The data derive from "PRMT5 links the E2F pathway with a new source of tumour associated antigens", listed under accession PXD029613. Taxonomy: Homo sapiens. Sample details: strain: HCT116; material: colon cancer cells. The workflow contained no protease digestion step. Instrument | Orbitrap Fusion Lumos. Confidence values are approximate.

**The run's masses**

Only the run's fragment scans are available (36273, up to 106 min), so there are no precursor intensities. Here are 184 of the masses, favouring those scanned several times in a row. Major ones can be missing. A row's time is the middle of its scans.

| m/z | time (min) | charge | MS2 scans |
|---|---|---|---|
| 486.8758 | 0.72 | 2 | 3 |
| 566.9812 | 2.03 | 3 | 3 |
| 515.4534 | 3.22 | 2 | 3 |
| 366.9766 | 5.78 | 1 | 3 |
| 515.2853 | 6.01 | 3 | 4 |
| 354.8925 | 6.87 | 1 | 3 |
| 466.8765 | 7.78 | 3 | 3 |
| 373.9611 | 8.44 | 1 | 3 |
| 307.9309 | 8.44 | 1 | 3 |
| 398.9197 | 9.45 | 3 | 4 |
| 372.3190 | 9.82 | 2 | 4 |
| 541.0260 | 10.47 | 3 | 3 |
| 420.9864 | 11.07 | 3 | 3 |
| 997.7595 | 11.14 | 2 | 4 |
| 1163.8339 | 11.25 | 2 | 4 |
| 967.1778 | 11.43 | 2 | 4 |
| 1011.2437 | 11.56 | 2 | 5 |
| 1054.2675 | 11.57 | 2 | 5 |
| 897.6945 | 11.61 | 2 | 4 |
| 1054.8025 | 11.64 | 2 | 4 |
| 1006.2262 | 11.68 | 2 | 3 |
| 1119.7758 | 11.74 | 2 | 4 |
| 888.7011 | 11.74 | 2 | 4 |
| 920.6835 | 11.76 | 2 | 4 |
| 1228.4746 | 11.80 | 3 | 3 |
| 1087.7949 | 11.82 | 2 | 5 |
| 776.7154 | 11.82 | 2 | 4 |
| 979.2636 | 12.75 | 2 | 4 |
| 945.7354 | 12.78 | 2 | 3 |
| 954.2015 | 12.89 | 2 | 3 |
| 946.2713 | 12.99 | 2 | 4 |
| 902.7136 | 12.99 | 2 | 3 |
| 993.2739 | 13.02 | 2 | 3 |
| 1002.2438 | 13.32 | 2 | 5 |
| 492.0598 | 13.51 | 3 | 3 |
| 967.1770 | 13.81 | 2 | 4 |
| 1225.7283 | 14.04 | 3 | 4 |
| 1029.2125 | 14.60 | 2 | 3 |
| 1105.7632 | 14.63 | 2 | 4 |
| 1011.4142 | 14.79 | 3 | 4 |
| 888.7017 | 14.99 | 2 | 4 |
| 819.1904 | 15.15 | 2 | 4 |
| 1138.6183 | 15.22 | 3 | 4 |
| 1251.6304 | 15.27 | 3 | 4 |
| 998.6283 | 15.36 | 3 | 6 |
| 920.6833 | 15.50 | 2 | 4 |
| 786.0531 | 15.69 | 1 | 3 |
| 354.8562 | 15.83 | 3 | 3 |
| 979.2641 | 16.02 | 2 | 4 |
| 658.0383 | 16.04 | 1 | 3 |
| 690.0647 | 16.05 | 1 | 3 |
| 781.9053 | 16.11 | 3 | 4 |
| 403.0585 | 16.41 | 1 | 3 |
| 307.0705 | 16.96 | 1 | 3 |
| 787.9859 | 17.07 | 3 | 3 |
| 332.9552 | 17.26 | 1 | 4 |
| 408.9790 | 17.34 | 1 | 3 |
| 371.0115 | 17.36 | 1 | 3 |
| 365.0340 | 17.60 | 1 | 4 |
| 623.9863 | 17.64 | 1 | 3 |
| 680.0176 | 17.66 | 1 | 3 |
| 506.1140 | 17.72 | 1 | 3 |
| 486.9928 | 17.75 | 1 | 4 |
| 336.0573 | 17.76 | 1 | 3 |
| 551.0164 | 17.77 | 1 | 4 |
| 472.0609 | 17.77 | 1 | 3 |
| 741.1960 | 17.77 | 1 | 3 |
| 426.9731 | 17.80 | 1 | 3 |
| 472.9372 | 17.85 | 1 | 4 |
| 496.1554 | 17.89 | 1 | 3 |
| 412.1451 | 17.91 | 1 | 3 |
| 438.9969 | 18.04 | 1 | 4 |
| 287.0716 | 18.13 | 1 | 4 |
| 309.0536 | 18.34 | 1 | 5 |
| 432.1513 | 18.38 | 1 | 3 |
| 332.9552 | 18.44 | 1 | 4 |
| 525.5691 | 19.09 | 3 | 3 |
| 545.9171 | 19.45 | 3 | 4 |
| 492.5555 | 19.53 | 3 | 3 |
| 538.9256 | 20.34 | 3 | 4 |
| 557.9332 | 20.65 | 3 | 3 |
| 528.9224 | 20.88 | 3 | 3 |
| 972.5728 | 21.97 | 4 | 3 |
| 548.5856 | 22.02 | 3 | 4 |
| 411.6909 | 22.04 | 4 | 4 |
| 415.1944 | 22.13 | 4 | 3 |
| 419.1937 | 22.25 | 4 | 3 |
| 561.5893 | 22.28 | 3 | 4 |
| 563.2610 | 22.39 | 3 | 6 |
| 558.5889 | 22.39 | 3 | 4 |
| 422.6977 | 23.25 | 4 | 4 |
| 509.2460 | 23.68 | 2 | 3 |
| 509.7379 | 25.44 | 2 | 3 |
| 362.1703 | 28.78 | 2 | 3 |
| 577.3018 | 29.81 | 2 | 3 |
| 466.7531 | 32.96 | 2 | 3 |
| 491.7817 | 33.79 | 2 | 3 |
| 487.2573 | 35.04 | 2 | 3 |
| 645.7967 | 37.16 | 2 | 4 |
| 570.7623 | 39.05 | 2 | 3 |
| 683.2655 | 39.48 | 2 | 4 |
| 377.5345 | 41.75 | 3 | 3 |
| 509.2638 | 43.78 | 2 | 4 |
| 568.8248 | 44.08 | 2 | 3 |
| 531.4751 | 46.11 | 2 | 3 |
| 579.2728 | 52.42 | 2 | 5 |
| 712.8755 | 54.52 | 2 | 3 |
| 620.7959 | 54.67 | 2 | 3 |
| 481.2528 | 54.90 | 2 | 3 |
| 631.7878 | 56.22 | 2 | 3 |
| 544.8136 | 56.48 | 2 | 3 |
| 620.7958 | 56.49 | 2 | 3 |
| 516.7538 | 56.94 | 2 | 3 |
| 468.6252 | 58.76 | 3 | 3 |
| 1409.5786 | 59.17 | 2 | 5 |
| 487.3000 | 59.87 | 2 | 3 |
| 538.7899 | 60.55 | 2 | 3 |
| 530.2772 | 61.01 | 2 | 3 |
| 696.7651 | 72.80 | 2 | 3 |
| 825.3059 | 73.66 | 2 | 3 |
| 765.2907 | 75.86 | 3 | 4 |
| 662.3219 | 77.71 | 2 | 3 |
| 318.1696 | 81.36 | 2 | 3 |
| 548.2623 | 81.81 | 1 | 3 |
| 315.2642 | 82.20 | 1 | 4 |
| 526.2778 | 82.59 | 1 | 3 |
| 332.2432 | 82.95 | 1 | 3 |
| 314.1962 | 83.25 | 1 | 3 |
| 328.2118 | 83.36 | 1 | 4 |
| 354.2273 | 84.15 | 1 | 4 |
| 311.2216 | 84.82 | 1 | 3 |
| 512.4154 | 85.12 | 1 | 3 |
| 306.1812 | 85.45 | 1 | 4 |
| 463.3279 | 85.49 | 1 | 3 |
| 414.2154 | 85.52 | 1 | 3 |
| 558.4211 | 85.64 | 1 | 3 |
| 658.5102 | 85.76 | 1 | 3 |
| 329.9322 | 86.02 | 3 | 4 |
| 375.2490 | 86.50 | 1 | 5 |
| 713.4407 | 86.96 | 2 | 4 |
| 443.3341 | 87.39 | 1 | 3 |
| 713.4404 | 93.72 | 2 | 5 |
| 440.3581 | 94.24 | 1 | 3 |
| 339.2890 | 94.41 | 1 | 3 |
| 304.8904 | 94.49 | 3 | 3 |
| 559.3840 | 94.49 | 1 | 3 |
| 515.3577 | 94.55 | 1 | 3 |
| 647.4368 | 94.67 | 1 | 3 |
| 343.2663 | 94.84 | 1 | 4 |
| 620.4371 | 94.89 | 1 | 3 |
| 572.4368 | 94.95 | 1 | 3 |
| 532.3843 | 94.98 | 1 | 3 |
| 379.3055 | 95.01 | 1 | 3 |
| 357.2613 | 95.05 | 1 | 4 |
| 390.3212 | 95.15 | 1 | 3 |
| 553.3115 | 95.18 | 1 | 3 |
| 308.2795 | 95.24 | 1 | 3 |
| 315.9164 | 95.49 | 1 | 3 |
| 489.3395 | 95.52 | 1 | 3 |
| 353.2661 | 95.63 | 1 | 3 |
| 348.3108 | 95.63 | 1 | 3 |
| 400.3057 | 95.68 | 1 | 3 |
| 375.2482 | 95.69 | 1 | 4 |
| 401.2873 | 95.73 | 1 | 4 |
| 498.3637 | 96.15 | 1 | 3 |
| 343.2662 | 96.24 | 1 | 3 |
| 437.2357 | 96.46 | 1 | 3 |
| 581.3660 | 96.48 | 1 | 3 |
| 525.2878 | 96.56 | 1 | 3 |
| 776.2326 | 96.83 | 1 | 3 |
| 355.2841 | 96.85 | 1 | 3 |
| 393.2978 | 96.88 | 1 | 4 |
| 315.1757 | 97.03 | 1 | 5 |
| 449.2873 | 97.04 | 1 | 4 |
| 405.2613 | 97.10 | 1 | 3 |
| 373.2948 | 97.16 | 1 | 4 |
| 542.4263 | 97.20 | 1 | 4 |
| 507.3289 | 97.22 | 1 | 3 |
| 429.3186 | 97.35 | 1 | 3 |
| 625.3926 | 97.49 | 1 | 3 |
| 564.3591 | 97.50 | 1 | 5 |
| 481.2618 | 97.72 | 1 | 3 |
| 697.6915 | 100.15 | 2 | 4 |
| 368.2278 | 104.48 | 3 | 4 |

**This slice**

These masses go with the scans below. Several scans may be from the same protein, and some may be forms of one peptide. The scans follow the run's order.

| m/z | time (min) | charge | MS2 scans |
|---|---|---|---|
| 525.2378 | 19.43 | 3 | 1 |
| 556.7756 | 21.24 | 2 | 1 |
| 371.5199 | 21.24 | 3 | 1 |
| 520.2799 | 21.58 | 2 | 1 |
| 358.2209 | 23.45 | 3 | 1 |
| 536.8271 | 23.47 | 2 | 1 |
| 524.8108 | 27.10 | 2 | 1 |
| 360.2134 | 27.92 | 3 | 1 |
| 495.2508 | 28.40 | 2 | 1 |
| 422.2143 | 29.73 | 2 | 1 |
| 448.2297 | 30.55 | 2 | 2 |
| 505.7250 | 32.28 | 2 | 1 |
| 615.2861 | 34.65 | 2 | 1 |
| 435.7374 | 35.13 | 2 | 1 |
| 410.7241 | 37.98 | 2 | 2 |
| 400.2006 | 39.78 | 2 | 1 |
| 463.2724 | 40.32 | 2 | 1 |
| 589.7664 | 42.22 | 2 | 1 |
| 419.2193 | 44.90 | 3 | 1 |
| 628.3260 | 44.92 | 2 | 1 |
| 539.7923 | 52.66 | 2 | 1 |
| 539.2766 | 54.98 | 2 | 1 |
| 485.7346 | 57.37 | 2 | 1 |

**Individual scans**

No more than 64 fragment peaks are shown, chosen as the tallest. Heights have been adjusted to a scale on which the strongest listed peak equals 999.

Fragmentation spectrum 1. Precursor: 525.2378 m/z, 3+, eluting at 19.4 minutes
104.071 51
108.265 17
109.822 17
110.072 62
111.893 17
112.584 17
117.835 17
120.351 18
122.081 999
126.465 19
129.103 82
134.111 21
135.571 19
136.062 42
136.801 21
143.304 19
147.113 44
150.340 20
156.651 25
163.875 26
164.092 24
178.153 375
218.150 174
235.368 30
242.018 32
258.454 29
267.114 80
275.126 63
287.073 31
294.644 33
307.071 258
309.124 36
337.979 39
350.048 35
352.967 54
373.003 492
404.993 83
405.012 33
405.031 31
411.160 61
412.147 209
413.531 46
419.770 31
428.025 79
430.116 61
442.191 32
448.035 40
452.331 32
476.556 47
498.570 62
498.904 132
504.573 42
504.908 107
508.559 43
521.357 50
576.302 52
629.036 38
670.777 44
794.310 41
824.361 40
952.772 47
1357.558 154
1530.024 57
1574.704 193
Candidate peptides: not identified

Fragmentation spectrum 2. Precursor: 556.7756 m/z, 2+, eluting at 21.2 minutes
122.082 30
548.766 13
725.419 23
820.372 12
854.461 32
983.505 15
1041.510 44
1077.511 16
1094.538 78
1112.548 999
Candidate peptides:
#1 EEERRHVSA (0.90)
From: Catenin delta-1 (CTNND1, O60716)
Fragment matches:
y6: 725.419
y7: 854.461
y8: 983.505
b6-NH3: 820.372
prec: 1112.548

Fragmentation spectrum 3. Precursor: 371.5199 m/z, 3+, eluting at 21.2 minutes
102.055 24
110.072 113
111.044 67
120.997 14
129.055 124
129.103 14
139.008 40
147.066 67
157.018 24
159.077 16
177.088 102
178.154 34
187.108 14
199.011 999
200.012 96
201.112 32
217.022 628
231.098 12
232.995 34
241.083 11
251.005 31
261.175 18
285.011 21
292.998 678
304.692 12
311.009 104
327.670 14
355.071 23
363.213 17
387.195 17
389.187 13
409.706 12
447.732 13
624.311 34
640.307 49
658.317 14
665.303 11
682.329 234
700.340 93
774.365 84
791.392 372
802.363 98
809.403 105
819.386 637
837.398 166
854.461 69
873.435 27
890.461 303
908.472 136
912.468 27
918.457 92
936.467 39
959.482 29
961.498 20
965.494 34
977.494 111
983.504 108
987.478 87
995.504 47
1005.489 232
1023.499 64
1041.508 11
Candidate peptides:
#1 EEERRHVSA (0.99)
From: Catenin delta-1 (CTNND1, O60716)
Fragment matches:
y2: 177.088
y6++: 363.213
y7: 854.461
y8: 983.504
b5: 700.340
b6: 837.398
b7: 936.467
b8: 1023.499
y2-H2O: 159.077
y8-H2O: 965.494
b2-H2O: 241.083
b5-H2O: 682.329
b6-H2O: 819.386
b7-H2O: 918.457
b8-H2O: 1005.489
a1: 102.055
a2: 231.098
a6: 809.403
a7: 908.472
a8: 995.504
immonium H: 110.072

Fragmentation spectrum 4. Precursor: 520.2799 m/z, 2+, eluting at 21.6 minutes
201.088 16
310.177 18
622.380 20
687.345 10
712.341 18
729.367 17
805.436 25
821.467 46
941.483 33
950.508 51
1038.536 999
Candidate peptides:
#1 KEHKNLAEA (0.90)
From: ATP-dependent zinc metalloprotease YME1L1 (YME1L1, Q96TA2)
Fragment matches:
b7: 821.467
b8: 950.508
y2-H2O: 201.088

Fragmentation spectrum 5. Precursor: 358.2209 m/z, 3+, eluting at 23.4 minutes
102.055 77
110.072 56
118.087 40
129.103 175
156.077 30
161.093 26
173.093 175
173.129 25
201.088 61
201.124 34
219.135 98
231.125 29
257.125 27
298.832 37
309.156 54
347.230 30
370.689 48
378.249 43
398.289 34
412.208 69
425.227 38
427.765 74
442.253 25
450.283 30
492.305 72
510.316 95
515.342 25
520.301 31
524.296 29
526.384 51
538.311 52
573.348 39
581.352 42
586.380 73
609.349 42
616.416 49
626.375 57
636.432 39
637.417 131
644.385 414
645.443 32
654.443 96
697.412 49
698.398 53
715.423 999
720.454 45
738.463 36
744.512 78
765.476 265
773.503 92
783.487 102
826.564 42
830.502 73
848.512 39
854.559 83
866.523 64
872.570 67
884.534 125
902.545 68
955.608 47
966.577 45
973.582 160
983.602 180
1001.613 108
Candidate peptides:
#1 AEQKRLKTV (0.99)
From: Caprin-1 (CAPRIN1, Q14444)
Fragment matches:
y1: 118.087
y2: 219.135
y3: 347.230
y5: 616.416
y6: 744.512
y7: 872.570
y8: 1001.613
b2: 201.088
b7++: 427.765
y2-H2O: 201.124
y7-H2O: 854.559
y8-H2O: 983.602
y8-H2O++: 492.305
a2: 173.093
internal KRL: 398.289
internal KRLK: 526.384
immonium E: 102.055

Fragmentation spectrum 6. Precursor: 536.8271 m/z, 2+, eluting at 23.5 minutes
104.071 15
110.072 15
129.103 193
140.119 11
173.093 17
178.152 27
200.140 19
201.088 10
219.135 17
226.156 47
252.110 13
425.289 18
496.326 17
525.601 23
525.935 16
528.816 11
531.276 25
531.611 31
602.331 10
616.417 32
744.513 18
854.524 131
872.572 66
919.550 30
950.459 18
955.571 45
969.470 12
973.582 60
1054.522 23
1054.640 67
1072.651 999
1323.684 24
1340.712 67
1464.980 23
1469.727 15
The same neutral mass as scan 5, in a different charge state and at about the same time. Shared peaks include scan 5's b2, y2, y5, y6 and y7.
Candidate peptides:
#1 AEQKRLKTV (0.99)
From: Caprin-1 (CAPRIN1, Q14444)
Fragment matches:
y2: 219.135
y5: 616.417
y6: 744.513
y7: 872.572
b2: 201.088
b7: 854.524
b8: 955.571
a2: 173.093
prec: 1072.651

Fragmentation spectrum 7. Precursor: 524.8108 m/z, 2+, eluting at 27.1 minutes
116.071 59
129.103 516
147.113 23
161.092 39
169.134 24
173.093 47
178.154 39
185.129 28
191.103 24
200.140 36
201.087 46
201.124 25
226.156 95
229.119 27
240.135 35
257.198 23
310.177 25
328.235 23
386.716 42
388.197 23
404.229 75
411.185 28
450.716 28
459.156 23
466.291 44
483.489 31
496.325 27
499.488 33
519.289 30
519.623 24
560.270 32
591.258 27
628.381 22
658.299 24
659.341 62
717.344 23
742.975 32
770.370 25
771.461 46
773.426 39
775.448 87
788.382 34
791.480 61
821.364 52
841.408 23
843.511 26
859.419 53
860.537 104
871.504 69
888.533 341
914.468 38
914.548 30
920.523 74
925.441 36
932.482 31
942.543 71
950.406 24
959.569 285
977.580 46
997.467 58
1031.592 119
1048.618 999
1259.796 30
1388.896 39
Candidate peptides:
#1 KEKNKFIAA (0.98)
From: Receptor-type tyrosine-protein phosphatase epsilon (PTPRE, P23469)
Fragment matches:
y2: 161.092
y7: 791.480
y8: 920.523
b5: 628.381
b6: 775.448
b7: 888.533
b8: 959.569
b2-H2O: 240.135
b7-NH3: 871.504
b8-NH3: 942.543
a7: 860.537
prec: 1048.618

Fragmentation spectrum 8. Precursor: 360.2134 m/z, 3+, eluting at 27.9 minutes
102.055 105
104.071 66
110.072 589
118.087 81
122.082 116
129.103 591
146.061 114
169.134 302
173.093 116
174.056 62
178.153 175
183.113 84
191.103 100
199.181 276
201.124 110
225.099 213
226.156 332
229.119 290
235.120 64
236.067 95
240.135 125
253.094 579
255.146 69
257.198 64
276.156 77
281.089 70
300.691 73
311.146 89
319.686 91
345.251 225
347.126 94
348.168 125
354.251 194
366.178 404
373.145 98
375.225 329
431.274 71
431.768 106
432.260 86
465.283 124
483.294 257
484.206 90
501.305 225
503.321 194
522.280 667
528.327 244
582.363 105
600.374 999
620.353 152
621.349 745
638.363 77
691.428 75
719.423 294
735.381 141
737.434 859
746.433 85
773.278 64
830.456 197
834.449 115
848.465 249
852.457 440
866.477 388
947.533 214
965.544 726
Candidate peptides:
#1 LLDHPKKEV (0.99)
From: Catenin delta-1 (CTNND1, O60716)
Fragment matches:
y1: 118.087
y3: 375.225
y4: 503.321
y5: 600.374
y5++: 300.691
y6: 737.434
y7: 852.457
y8: 965.544
b4++: 240.135
y2-H2O: 229.119
y5-H2O: 582.363
y6-H2O: 719.423
y7-H2O: 834.449
y8-H2O: 947.533
a2: 199.181
internal PKK: 354.251
internal LDH: 366.178
internal PKKE: 483.294
immonium E: 102.055
immonium H: 110.072

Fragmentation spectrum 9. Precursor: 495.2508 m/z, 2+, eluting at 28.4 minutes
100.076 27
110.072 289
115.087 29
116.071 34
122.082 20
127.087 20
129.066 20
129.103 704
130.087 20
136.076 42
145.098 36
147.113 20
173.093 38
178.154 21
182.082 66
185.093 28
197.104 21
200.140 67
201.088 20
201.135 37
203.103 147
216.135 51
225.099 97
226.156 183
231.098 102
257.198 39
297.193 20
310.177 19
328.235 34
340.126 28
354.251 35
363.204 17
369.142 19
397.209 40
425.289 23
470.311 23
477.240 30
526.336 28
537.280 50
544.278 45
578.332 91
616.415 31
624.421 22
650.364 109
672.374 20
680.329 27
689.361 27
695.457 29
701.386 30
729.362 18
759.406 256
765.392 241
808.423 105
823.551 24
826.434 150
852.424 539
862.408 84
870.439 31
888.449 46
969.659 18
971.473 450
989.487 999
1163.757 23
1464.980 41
Candidate peptides:
#1 TESKFSKY (0.99)
From: U2 snRNP-associated SURP motif-containing protein (U2SURP, O15042)
Fragment matches:
y1: 182.082
y2: 310.177
y3: 397.209
y4: 544.278
y5: 672.374
y6: 759.406
y7: 888.449
b2: 231.098
b6: 680.329
b7: 808.423
y7-H2O: 870.439
a2: 203.103
immonium Y: 136.076

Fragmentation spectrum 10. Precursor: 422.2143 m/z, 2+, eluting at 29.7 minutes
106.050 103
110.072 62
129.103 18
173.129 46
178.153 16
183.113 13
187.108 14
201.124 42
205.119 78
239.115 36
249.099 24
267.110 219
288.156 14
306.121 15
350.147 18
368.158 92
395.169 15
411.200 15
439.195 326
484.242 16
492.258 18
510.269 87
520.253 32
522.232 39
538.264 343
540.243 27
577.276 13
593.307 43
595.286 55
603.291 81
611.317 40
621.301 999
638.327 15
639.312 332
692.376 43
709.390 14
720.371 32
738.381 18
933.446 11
Candidate peptides:
#1 HETAVTVS (0.99)
From: A-kinase anchor protein 12 (AKAP12, Q02952)
Fragment matches:
y1: 106.050
y2: 205.119
b2: 267.110
b3: 368.158
b4: 439.195
b5: 538.264
b6: 639.312
b7: 738.381
y2-H2O: 187.108
y3-H2O: 288.156
b2-H2O: 249.099
b3-H2O: 350.147
b5-H2O: 520.253
b6-H2O: 621.301
b7-H2O: 720.371
a2: 239.115
a4: 411.200
a5: 510.269
a6: 611.317
internal VT-CO: 173.129
internal VT-H2O: 183.113
internal VT: 201.124
immonium H: 110.072

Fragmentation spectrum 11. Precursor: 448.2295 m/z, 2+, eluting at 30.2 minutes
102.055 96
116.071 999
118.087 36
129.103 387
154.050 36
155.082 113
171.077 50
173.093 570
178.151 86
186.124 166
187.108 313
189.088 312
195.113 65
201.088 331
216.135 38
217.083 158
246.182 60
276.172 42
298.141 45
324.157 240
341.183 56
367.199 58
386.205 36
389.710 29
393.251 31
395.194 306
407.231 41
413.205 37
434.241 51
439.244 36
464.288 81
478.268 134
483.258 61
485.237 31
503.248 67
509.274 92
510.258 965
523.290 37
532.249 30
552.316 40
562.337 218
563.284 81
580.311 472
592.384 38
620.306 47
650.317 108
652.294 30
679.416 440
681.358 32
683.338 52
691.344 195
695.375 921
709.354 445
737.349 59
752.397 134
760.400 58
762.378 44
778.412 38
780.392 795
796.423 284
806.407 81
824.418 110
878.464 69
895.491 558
Candidate peptides:
#1 AEGKPPEAP (0.99)
From: Methionine--tRNA ligase, cytoplasmic (MARS1, P56192)
Fragment matches:
y1: 116.071
y2: 187.108
y4: 413.205
y5: 510.258
y7: 695.375
y8: 824.418
b2: 201.088
b4: 386.205
b5: 483.258
b6: 580.311
b7: 709.354
b8: 780.392
y3-H2O: 298.141
y4-H2O: 395.194
y8-H2O: 806.407
b6-NH3: 563.284
b7-H2O: 691.344
b8-H2O: 762.378
a2: 173.093
a6: 552.316
a7: 681.358
a8: 752.397
internal GK: 186.124
internal PP: 195.113
internal PPE: 324.157
immonium E: 102.055

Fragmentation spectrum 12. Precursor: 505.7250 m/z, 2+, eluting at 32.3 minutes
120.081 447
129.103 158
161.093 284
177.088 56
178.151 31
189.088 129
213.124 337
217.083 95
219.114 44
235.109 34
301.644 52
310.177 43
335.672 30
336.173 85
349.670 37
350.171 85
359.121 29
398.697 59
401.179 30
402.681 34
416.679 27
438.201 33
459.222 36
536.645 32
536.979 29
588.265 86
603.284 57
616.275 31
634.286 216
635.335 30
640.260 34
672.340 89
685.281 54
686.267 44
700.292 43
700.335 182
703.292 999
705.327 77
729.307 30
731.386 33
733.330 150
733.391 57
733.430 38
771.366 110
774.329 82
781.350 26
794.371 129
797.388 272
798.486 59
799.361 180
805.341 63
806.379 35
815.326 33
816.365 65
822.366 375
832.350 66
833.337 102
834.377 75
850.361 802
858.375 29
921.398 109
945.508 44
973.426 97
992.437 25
Candidate peptides:
#1 SEKNEDFAA (0.99)
From: A-kinase anchor protein 12 (AKAP12, Q02952)
Fragment matches:
y2: 161.093
y7: 794.371
b2: 217.083
b4: 459.222
b5: 588.265
b6: 703.292
b7: 850.361
b8: 921.398
b6-H2O: 685.281
b6-NH3: 686.267
b7-H2O: 832.350
b7-NH3: 833.337
b7-H2O++: 416.679
a2: 189.088
a7: 822.366
internal FA: 219.114
internal NED: 359.121
immonium F: 120.081

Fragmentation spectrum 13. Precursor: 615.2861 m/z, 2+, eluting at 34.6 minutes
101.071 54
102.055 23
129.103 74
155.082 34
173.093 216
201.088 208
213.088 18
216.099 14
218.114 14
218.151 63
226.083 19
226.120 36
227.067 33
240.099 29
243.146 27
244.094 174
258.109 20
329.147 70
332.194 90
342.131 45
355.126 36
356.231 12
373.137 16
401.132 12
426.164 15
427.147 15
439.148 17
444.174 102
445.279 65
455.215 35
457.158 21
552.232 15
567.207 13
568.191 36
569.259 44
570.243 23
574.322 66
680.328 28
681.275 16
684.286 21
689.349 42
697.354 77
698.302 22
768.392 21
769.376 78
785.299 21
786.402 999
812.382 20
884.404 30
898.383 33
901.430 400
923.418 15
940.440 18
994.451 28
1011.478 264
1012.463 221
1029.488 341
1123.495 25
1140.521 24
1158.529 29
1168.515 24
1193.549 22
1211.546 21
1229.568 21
Candidate peptides:
#1 AEQDPDELNKA (0.99)
From: Zona pellucida sperm-binding protein 3 (ZP3, P21754) (or a close relative)
Fragment matches:
y2: 218.151
y3: 332.194
y4: 445.279
y5: 574.322
y6: 689.349
y7: 786.402
y8: 901.430
y9: 1029.488
y10: 1158.529
b2: 201.088
b3: 329.147
b4: 444.174
b7: 785.299
b8: 898.383
b10: 1140.521
y7-H2O: 768.392
y7-NH3: 769.376
y8-NH3: 884.404
y9-H2O: 1011.478
y9-NH3: 1012.463
b4-H2O: 426.164
b4-NH3: 427.147
b10-NH3: 1123.495
a2: 173.093
prec: 1229.568
internal DP: 213.088
internal QD-CO: 216.099
internal EQ-H2O: 240.099
internal NK: 243.146
internal QD: 244.094
internal EQ: 258.109
internal PDE: 342.131
internal EQD-H2O: 355.126
internal LNK: 356.231
internal EQD: 373.137
internal PDEL: 455.215
internal DPDE: 457.158
internal PDELN: 569.259
internal PDELNK: 697.354
immonium Q: 101.071
immonium E: 102.055

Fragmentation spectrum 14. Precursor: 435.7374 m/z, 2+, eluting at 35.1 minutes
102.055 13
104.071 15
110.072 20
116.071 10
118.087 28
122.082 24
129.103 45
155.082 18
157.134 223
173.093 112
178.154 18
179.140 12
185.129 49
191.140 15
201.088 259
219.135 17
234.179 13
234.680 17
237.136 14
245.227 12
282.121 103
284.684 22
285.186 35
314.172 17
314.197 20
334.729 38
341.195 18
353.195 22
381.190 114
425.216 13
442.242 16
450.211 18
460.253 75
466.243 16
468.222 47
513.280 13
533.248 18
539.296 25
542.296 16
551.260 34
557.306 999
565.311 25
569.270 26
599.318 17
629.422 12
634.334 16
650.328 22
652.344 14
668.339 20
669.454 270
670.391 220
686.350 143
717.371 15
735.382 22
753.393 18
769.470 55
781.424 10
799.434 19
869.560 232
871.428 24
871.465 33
Candidate peptides:
#1 AELPSRTP (0.95)
From: Torsin-4A (TOR4A, Q9NXH8)
Fragment matches:
y1: 116.071
y4: 460.253
y5: 557.306
y6: 670.391
y7: 799.434
b2: 201.088
b3: 314.172
y4-H2O: 442.242
y5-H2O: 539.296
y7-H2O: 781.424
a2: 173.093
internal PSR: 341.195
immonium E: 102.055
Probably co-isolated: ALSGHVSTV/2 at m/z 435.74, with y1 118.087, b2 185.129, y2 219.135, b5 466.243, y5 542.296, b6 565.311, y6 599.318, b7 652.344, y7 686.350, b8 753.393

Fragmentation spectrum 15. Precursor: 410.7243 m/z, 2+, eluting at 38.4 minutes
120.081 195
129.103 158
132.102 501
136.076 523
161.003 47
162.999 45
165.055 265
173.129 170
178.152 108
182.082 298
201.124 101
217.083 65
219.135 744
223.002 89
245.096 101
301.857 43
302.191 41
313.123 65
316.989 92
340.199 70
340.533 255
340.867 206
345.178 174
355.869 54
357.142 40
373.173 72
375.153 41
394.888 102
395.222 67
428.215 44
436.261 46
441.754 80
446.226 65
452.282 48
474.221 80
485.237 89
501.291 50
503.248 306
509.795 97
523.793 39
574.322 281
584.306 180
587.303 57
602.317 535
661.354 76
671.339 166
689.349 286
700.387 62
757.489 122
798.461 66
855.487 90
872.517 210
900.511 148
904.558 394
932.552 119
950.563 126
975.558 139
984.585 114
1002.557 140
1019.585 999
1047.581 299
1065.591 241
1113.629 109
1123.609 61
Candidate peptides:
#1 KTDTGVSL (0.99)
From: Growth/differentiation factor 15 (GDF15, Q99988)
Fragment matches:
y1: 132.102
y2: 219.135
b3: 345.178
b4: 446.226
b5: 503.248
b6: 602.317
b7: 689.349
y2-H2O: 201.124
b4-H2O: 428.215
b5-H2O: 485.237
b6-H2O: 584.306
b7-H2O: 671.339
a6: 574.322
a7: 661.354
internal DTGV: 373.173
internal TDTG: 375.153

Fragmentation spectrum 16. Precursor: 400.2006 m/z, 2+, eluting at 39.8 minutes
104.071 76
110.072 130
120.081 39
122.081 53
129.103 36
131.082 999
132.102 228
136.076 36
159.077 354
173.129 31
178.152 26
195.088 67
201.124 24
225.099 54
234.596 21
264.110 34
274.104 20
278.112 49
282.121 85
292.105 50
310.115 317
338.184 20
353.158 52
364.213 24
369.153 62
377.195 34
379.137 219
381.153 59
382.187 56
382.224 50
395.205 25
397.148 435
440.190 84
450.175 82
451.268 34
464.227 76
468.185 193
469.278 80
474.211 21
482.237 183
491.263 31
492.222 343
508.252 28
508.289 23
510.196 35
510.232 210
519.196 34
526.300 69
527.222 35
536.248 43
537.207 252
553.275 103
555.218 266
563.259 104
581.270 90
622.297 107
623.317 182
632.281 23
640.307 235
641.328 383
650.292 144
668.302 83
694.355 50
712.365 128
Candidate peptides:
#1 SADGHSIL (0.99)
From: Periodic tryptophan protein 2 homolog (PWP2, Q15269)
Fragment matches:
y1: 132.102
y4: 469.278
y5: 526.300
y6: 641.328
y7: 712.365
b2: 159.077
b3: 274.104
b5: 468.185
b5++: 234.596
b6: 555.218
b6++: 278.112
b7: 668.302
y4-H2O: 451.268
y5-H2O: 508.289
y6-H2O: 623.317
y7-H2O: 694.355
b5-H2O: 450.175
b6-H2O: 537.207
b7-H2O: 650.292
a2: 131.082
a5: 440.190
a6: 527.222
a7: 640.307
internal SI-CO: 173.129
internal GH: 195.088
internal SI: 201.124
internal HS: 225.099
internal GHS-H2O: 264.110
internal GHS: 282.121
internal DGH: 310.115
internal HSI: 338.184
internal ADGH: 381.153
internal GHSI: 395.205
internal DGHS: 397.148
immonium H: 110.072

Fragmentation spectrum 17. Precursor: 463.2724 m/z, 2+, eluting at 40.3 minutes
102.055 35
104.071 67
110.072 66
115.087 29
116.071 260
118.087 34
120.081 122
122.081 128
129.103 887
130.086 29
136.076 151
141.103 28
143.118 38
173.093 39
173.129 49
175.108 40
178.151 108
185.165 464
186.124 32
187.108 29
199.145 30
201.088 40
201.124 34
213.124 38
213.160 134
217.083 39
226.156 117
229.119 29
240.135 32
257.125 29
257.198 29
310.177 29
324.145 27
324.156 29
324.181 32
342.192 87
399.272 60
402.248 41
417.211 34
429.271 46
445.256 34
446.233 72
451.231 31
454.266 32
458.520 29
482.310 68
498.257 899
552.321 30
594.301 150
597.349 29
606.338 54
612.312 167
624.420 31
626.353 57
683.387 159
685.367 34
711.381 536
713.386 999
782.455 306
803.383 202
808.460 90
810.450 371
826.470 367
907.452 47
Candidate peptides:
#1 VLSKPPEGV (0.99)
From: A-kinase anchor protein 12 (AKAP12, Q02952)
Fragment matches:
y1: 118.087
y2: 175.108
y5: 498.257
y6: 626.353
y7: 713.386
y8: 826.470
b2: 213.160
b8: 808.460
a2: 185.165
prec-H2O++: 454.266
internal PPE: 324.156
immonium E: 102.055

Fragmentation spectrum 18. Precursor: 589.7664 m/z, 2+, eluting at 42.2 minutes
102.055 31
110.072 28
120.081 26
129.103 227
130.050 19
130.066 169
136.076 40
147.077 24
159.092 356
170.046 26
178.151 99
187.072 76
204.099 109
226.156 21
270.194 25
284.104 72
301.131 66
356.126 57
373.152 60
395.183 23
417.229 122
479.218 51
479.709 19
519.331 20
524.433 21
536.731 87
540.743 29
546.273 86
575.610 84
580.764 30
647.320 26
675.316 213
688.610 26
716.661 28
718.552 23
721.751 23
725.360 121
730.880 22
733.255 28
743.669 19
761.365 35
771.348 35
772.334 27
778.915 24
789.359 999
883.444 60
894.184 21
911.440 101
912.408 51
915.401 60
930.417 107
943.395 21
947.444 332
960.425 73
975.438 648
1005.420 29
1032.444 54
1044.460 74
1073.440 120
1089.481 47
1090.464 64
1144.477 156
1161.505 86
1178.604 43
Candidate peptides:
#1 RLM(ox)EENWNA (0.99)
From: Zona pellucida sperm-binding protein 3 (ZP3, P21754)
Fragment matches:
y2: 204.099
b2: 270.194
b3: 417.229
b4: 546.273
b5: 675.316
b6: 789.359
b6++: 395.183
b7: 975.438
b8: 1089.481
y2-NH3: 187.072
y3-NH3: 373.152
b6-CH4SO: 725.360
b6-H2O: 771.348
b6-NH3: 772.334
b7-CH4SO: 911.440
b7-H2O++: 479.218
b7-NH3++: 479.709
b8-NH3++: 536.731
a5: 647.320
a6: 761.365
a7: 947.444
prec-H2O++: 580.764
internal NW: 301.131
immonium E: 102.055
immonium W: 159.092

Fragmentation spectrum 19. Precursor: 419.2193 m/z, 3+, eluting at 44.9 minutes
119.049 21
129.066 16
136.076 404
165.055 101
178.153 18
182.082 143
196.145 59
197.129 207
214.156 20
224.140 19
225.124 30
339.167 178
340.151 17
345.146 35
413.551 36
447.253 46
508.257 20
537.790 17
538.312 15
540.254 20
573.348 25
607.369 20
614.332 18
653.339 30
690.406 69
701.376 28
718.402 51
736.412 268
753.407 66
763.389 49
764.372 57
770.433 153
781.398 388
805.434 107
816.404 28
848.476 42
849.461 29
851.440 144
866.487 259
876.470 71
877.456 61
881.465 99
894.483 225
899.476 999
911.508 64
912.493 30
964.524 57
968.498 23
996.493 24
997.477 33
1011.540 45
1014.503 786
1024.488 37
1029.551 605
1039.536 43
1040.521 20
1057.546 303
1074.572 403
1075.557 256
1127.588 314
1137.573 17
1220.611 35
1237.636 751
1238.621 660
Candidate peptides:
#1 QLDERRLYY (0.99)
From: Hepatocyte growth factor-regulated tyrosine kinase substrate (HGS, O14964)
Fragment matches:
y1: 182.082
y2: 345.146
y4: 614.332
y5: 770.433
y6: 899.476
y7: 1014.503
y8: 1127.588
b7: 911.508
b8: 1074.572
b8++: 537.790
y5-NH3: 753.407
y6-H2O: 881.465
y7-H2O: 996.493
y7-NH3: 997.477
b2-H2O: 224.140
b2-NH3: 225.124
b3-H2O: 339.167
b3-NH3: 340.151
b6-NH3: 781.398
b7-NH3: 894.483
b7-H2O++: 447.253
b8-NH3: 1057.546
a2: 214.156
immonium Y: 136.076

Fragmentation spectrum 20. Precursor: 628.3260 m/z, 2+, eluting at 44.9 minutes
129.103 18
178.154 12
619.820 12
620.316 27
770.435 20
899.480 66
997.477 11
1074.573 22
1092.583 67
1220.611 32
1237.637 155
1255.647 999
The same neutral mass as scan 19, in a different charge state and at about the same time. Shared peaks include that scan's b8, y5 and y6.
Candidate peptides:
#1 QLDERRLYY (0.90)
From: Hepatocyte growth factor-regulated tyrosine kinase substrate (HGS, O14964)
Fragment matches:
y5: 770.435
y6: 899.480
b8: 1074.573
y7-NH3: 997.477
prec-NH3++: 619.820
prec: 1255.647

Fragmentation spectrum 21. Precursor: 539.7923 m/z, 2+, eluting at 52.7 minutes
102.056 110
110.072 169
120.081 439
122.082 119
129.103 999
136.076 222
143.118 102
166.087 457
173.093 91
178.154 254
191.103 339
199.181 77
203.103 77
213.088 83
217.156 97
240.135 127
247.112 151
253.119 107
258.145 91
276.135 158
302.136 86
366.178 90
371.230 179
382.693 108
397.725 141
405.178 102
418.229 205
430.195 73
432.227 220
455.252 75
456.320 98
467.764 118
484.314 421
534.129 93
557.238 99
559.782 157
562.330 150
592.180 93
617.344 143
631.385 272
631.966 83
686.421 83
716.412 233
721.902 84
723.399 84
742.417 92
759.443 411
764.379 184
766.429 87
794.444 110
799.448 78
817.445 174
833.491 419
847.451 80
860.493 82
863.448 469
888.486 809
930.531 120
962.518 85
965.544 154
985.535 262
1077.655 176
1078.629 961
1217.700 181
Candidate peptides:
#1 KELIFQETA (0.99)
From: Mitogen-activated protein kinase 3 (MAPK3, P27361)
Fragment matches:
y2: 191.103
b2: 258.145
b3: 371.230
b4: 484.314
b5: 631.385
b6: 759.443
b7: 888.486
y2-H2O: 173.093
y3-H2O: 302.136
y4-H2O: 430.195
b2-H2O: 240.135
b6-NH3: 742.417
a4: 456.320
a7: 860.493
internal FQE: 405.178
immonium E: 102.056
immonium F: 120.081
Probably co-isolated: VM(ox)FGGKQVVV/2 at m/z 540.30, with y2 217.156, b2 247.112, y7 686.421, b7 764.379, y8 833.491, b8 863.448, b9 962.518

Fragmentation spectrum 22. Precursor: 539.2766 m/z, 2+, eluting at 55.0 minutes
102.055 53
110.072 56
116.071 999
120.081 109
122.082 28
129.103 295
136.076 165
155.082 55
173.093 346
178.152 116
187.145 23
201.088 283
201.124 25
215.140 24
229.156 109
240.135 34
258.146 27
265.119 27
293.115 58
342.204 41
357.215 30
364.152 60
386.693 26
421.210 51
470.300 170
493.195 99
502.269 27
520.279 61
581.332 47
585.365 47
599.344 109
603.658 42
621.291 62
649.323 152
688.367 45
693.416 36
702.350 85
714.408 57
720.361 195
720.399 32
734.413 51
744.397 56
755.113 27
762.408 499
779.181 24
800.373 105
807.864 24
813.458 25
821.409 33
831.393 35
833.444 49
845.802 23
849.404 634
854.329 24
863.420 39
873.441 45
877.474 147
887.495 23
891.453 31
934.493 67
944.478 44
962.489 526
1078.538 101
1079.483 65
Candidate peptides:
#1 AEYEKVELP (0.99)
From: A-kinase anchor protein 12 (AKAP12, Q02952)
Fragment matches:
y1: 116.071
y2: 229.156
y5: 585.365
y6: 714.408
y7: 877.474
b2: 201.088
b3: 364.152
b4: 493.195
b5: 621.291
b6: 720.361
b7: 849.404
b8: 962.489
b6-H2O: 702.350
b7-H2O: 831.393
b8-H2O: 944.478
a2: 173.093
a7: 821.409
a8: 934.493
internal EK-H2O: 240.135
internal EK: 258.146
internal EY-CO: 265.119
internal EY: 293.115
internal VEL: 342.204
internal EKV: 357.215
internal YEK: 421.210
internal KVEL: 470.300
internal YEKV: 520.279
immonium E: 102.055
immonium Y: 136.076

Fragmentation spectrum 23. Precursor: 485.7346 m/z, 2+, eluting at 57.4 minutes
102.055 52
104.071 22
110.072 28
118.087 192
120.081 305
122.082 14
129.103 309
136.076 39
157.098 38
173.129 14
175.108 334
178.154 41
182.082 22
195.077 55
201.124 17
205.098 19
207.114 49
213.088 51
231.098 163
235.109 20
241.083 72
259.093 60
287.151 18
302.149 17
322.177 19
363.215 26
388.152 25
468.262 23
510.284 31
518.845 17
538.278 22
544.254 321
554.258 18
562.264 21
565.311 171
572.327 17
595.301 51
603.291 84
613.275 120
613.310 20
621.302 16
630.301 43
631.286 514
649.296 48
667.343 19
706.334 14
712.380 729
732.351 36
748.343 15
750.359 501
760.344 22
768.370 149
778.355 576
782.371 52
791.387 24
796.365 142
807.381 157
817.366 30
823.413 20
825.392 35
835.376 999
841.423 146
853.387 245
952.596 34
Candidate peptides:
#1 EEFRSFGV (0.99)
From: Midasin (MDN1, Q9NU22)
Fragment matches:
y1: 118.087
y2: 175.108
y3: 322.177
y5: 565.311
y6: 712.380
y7: 841.423
b2: 259.093
b4: 562.264
b5: 649.296
b6: 796.365
b7: 853.387
y2-H2O: 157.098
y7-H2O: 823.413
b2-H2O: 241.083
b3-H2O: 388.152
b4-H2O: 544.254
b5-H2O: 631.286
b6-H2O: 778.355
b7-H2O: 835.376
a1: 102.055
a2: 231.098
a5: 621.302
a6: 768.370
a7: 825.392
internal FG: 205.098
internal SF-CO: 207.114
internal SF: 235.109
internal FRSF: 538.278
immonium F: 120.081

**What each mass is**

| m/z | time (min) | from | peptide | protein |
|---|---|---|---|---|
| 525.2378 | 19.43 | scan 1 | unknown | - |
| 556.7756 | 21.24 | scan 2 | EEERRHVSA | CTNND1 |
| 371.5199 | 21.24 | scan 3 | EEERRHVSA | CTNND1 |
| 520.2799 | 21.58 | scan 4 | KEHKNLAEA | YME1L1 |
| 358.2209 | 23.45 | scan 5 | AEQKRLKTV | CAPRIN1 |
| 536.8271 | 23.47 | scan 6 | AEQKRLKTV | CAPRIN1 |
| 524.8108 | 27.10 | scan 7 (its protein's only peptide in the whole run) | KEKNKFIAA | PTPRE (rests on one peptide) |
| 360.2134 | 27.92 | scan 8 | LLDHPKKEV | CTNND1 |
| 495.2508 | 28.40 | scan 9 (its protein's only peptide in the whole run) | TESKFSKY | U2SURP (rests on one peptide) |
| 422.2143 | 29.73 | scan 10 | HETAVTVS | AKAP12 |
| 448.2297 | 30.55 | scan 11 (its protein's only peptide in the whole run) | AEGKPPEAP | MARS1 (rests on one peptide) |
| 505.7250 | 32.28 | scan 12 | SEKNEDFAA | AKAP12 |
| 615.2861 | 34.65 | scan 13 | AEQDPDELNKA | ZP3 (or a close relative) |
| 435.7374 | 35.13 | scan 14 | AELPSRTP | TOR4A |
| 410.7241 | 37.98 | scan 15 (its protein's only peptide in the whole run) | KTDTGVSL | GDF15 (rests on one peptide) |
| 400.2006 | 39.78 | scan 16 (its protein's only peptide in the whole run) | SADGHSIL | PWP2 (rests on one peptide) |
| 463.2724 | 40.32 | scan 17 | VLSKPPEGV | AKAP12 |
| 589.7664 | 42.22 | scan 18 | RLM(ox)EENWNA | ZP3 |
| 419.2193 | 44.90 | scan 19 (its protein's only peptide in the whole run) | QLDERRLYY | HGS (rests on one peptide) |
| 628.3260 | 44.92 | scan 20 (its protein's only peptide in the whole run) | QLDERRLYY | HGS (rests on one peptide) |
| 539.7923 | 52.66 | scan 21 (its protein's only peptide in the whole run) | KELIFQETA | MAPK3 (rests on one peptide) |
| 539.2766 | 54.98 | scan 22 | AEYEKVELP | AKAP12 |
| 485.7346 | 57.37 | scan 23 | EEFRSFGV | MDN1 |

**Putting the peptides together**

- Scans 2, 3 and 8: 2 peptides of Catenin delta-1 (CTNND1, O60716). These scans cover residues 31-39 and 416-424 of its 968 residues.
- Scans 10, 12, 17 and 22: 4 peptides of A-kinase anchor protein 12 (AKAP12, Q02952). These scans cover residues 372-380, 488-496, 1360-1367 and 1458-1466 of its 1782 residues.
- Scans 13 and 18: 2 peptides of Zona pellucida sperm-binding protein 3 (ZP3, P21754). These scans cover residues 175-183 and 289-299 of its 424 residues. 1 of the peptides could also come from a close relative.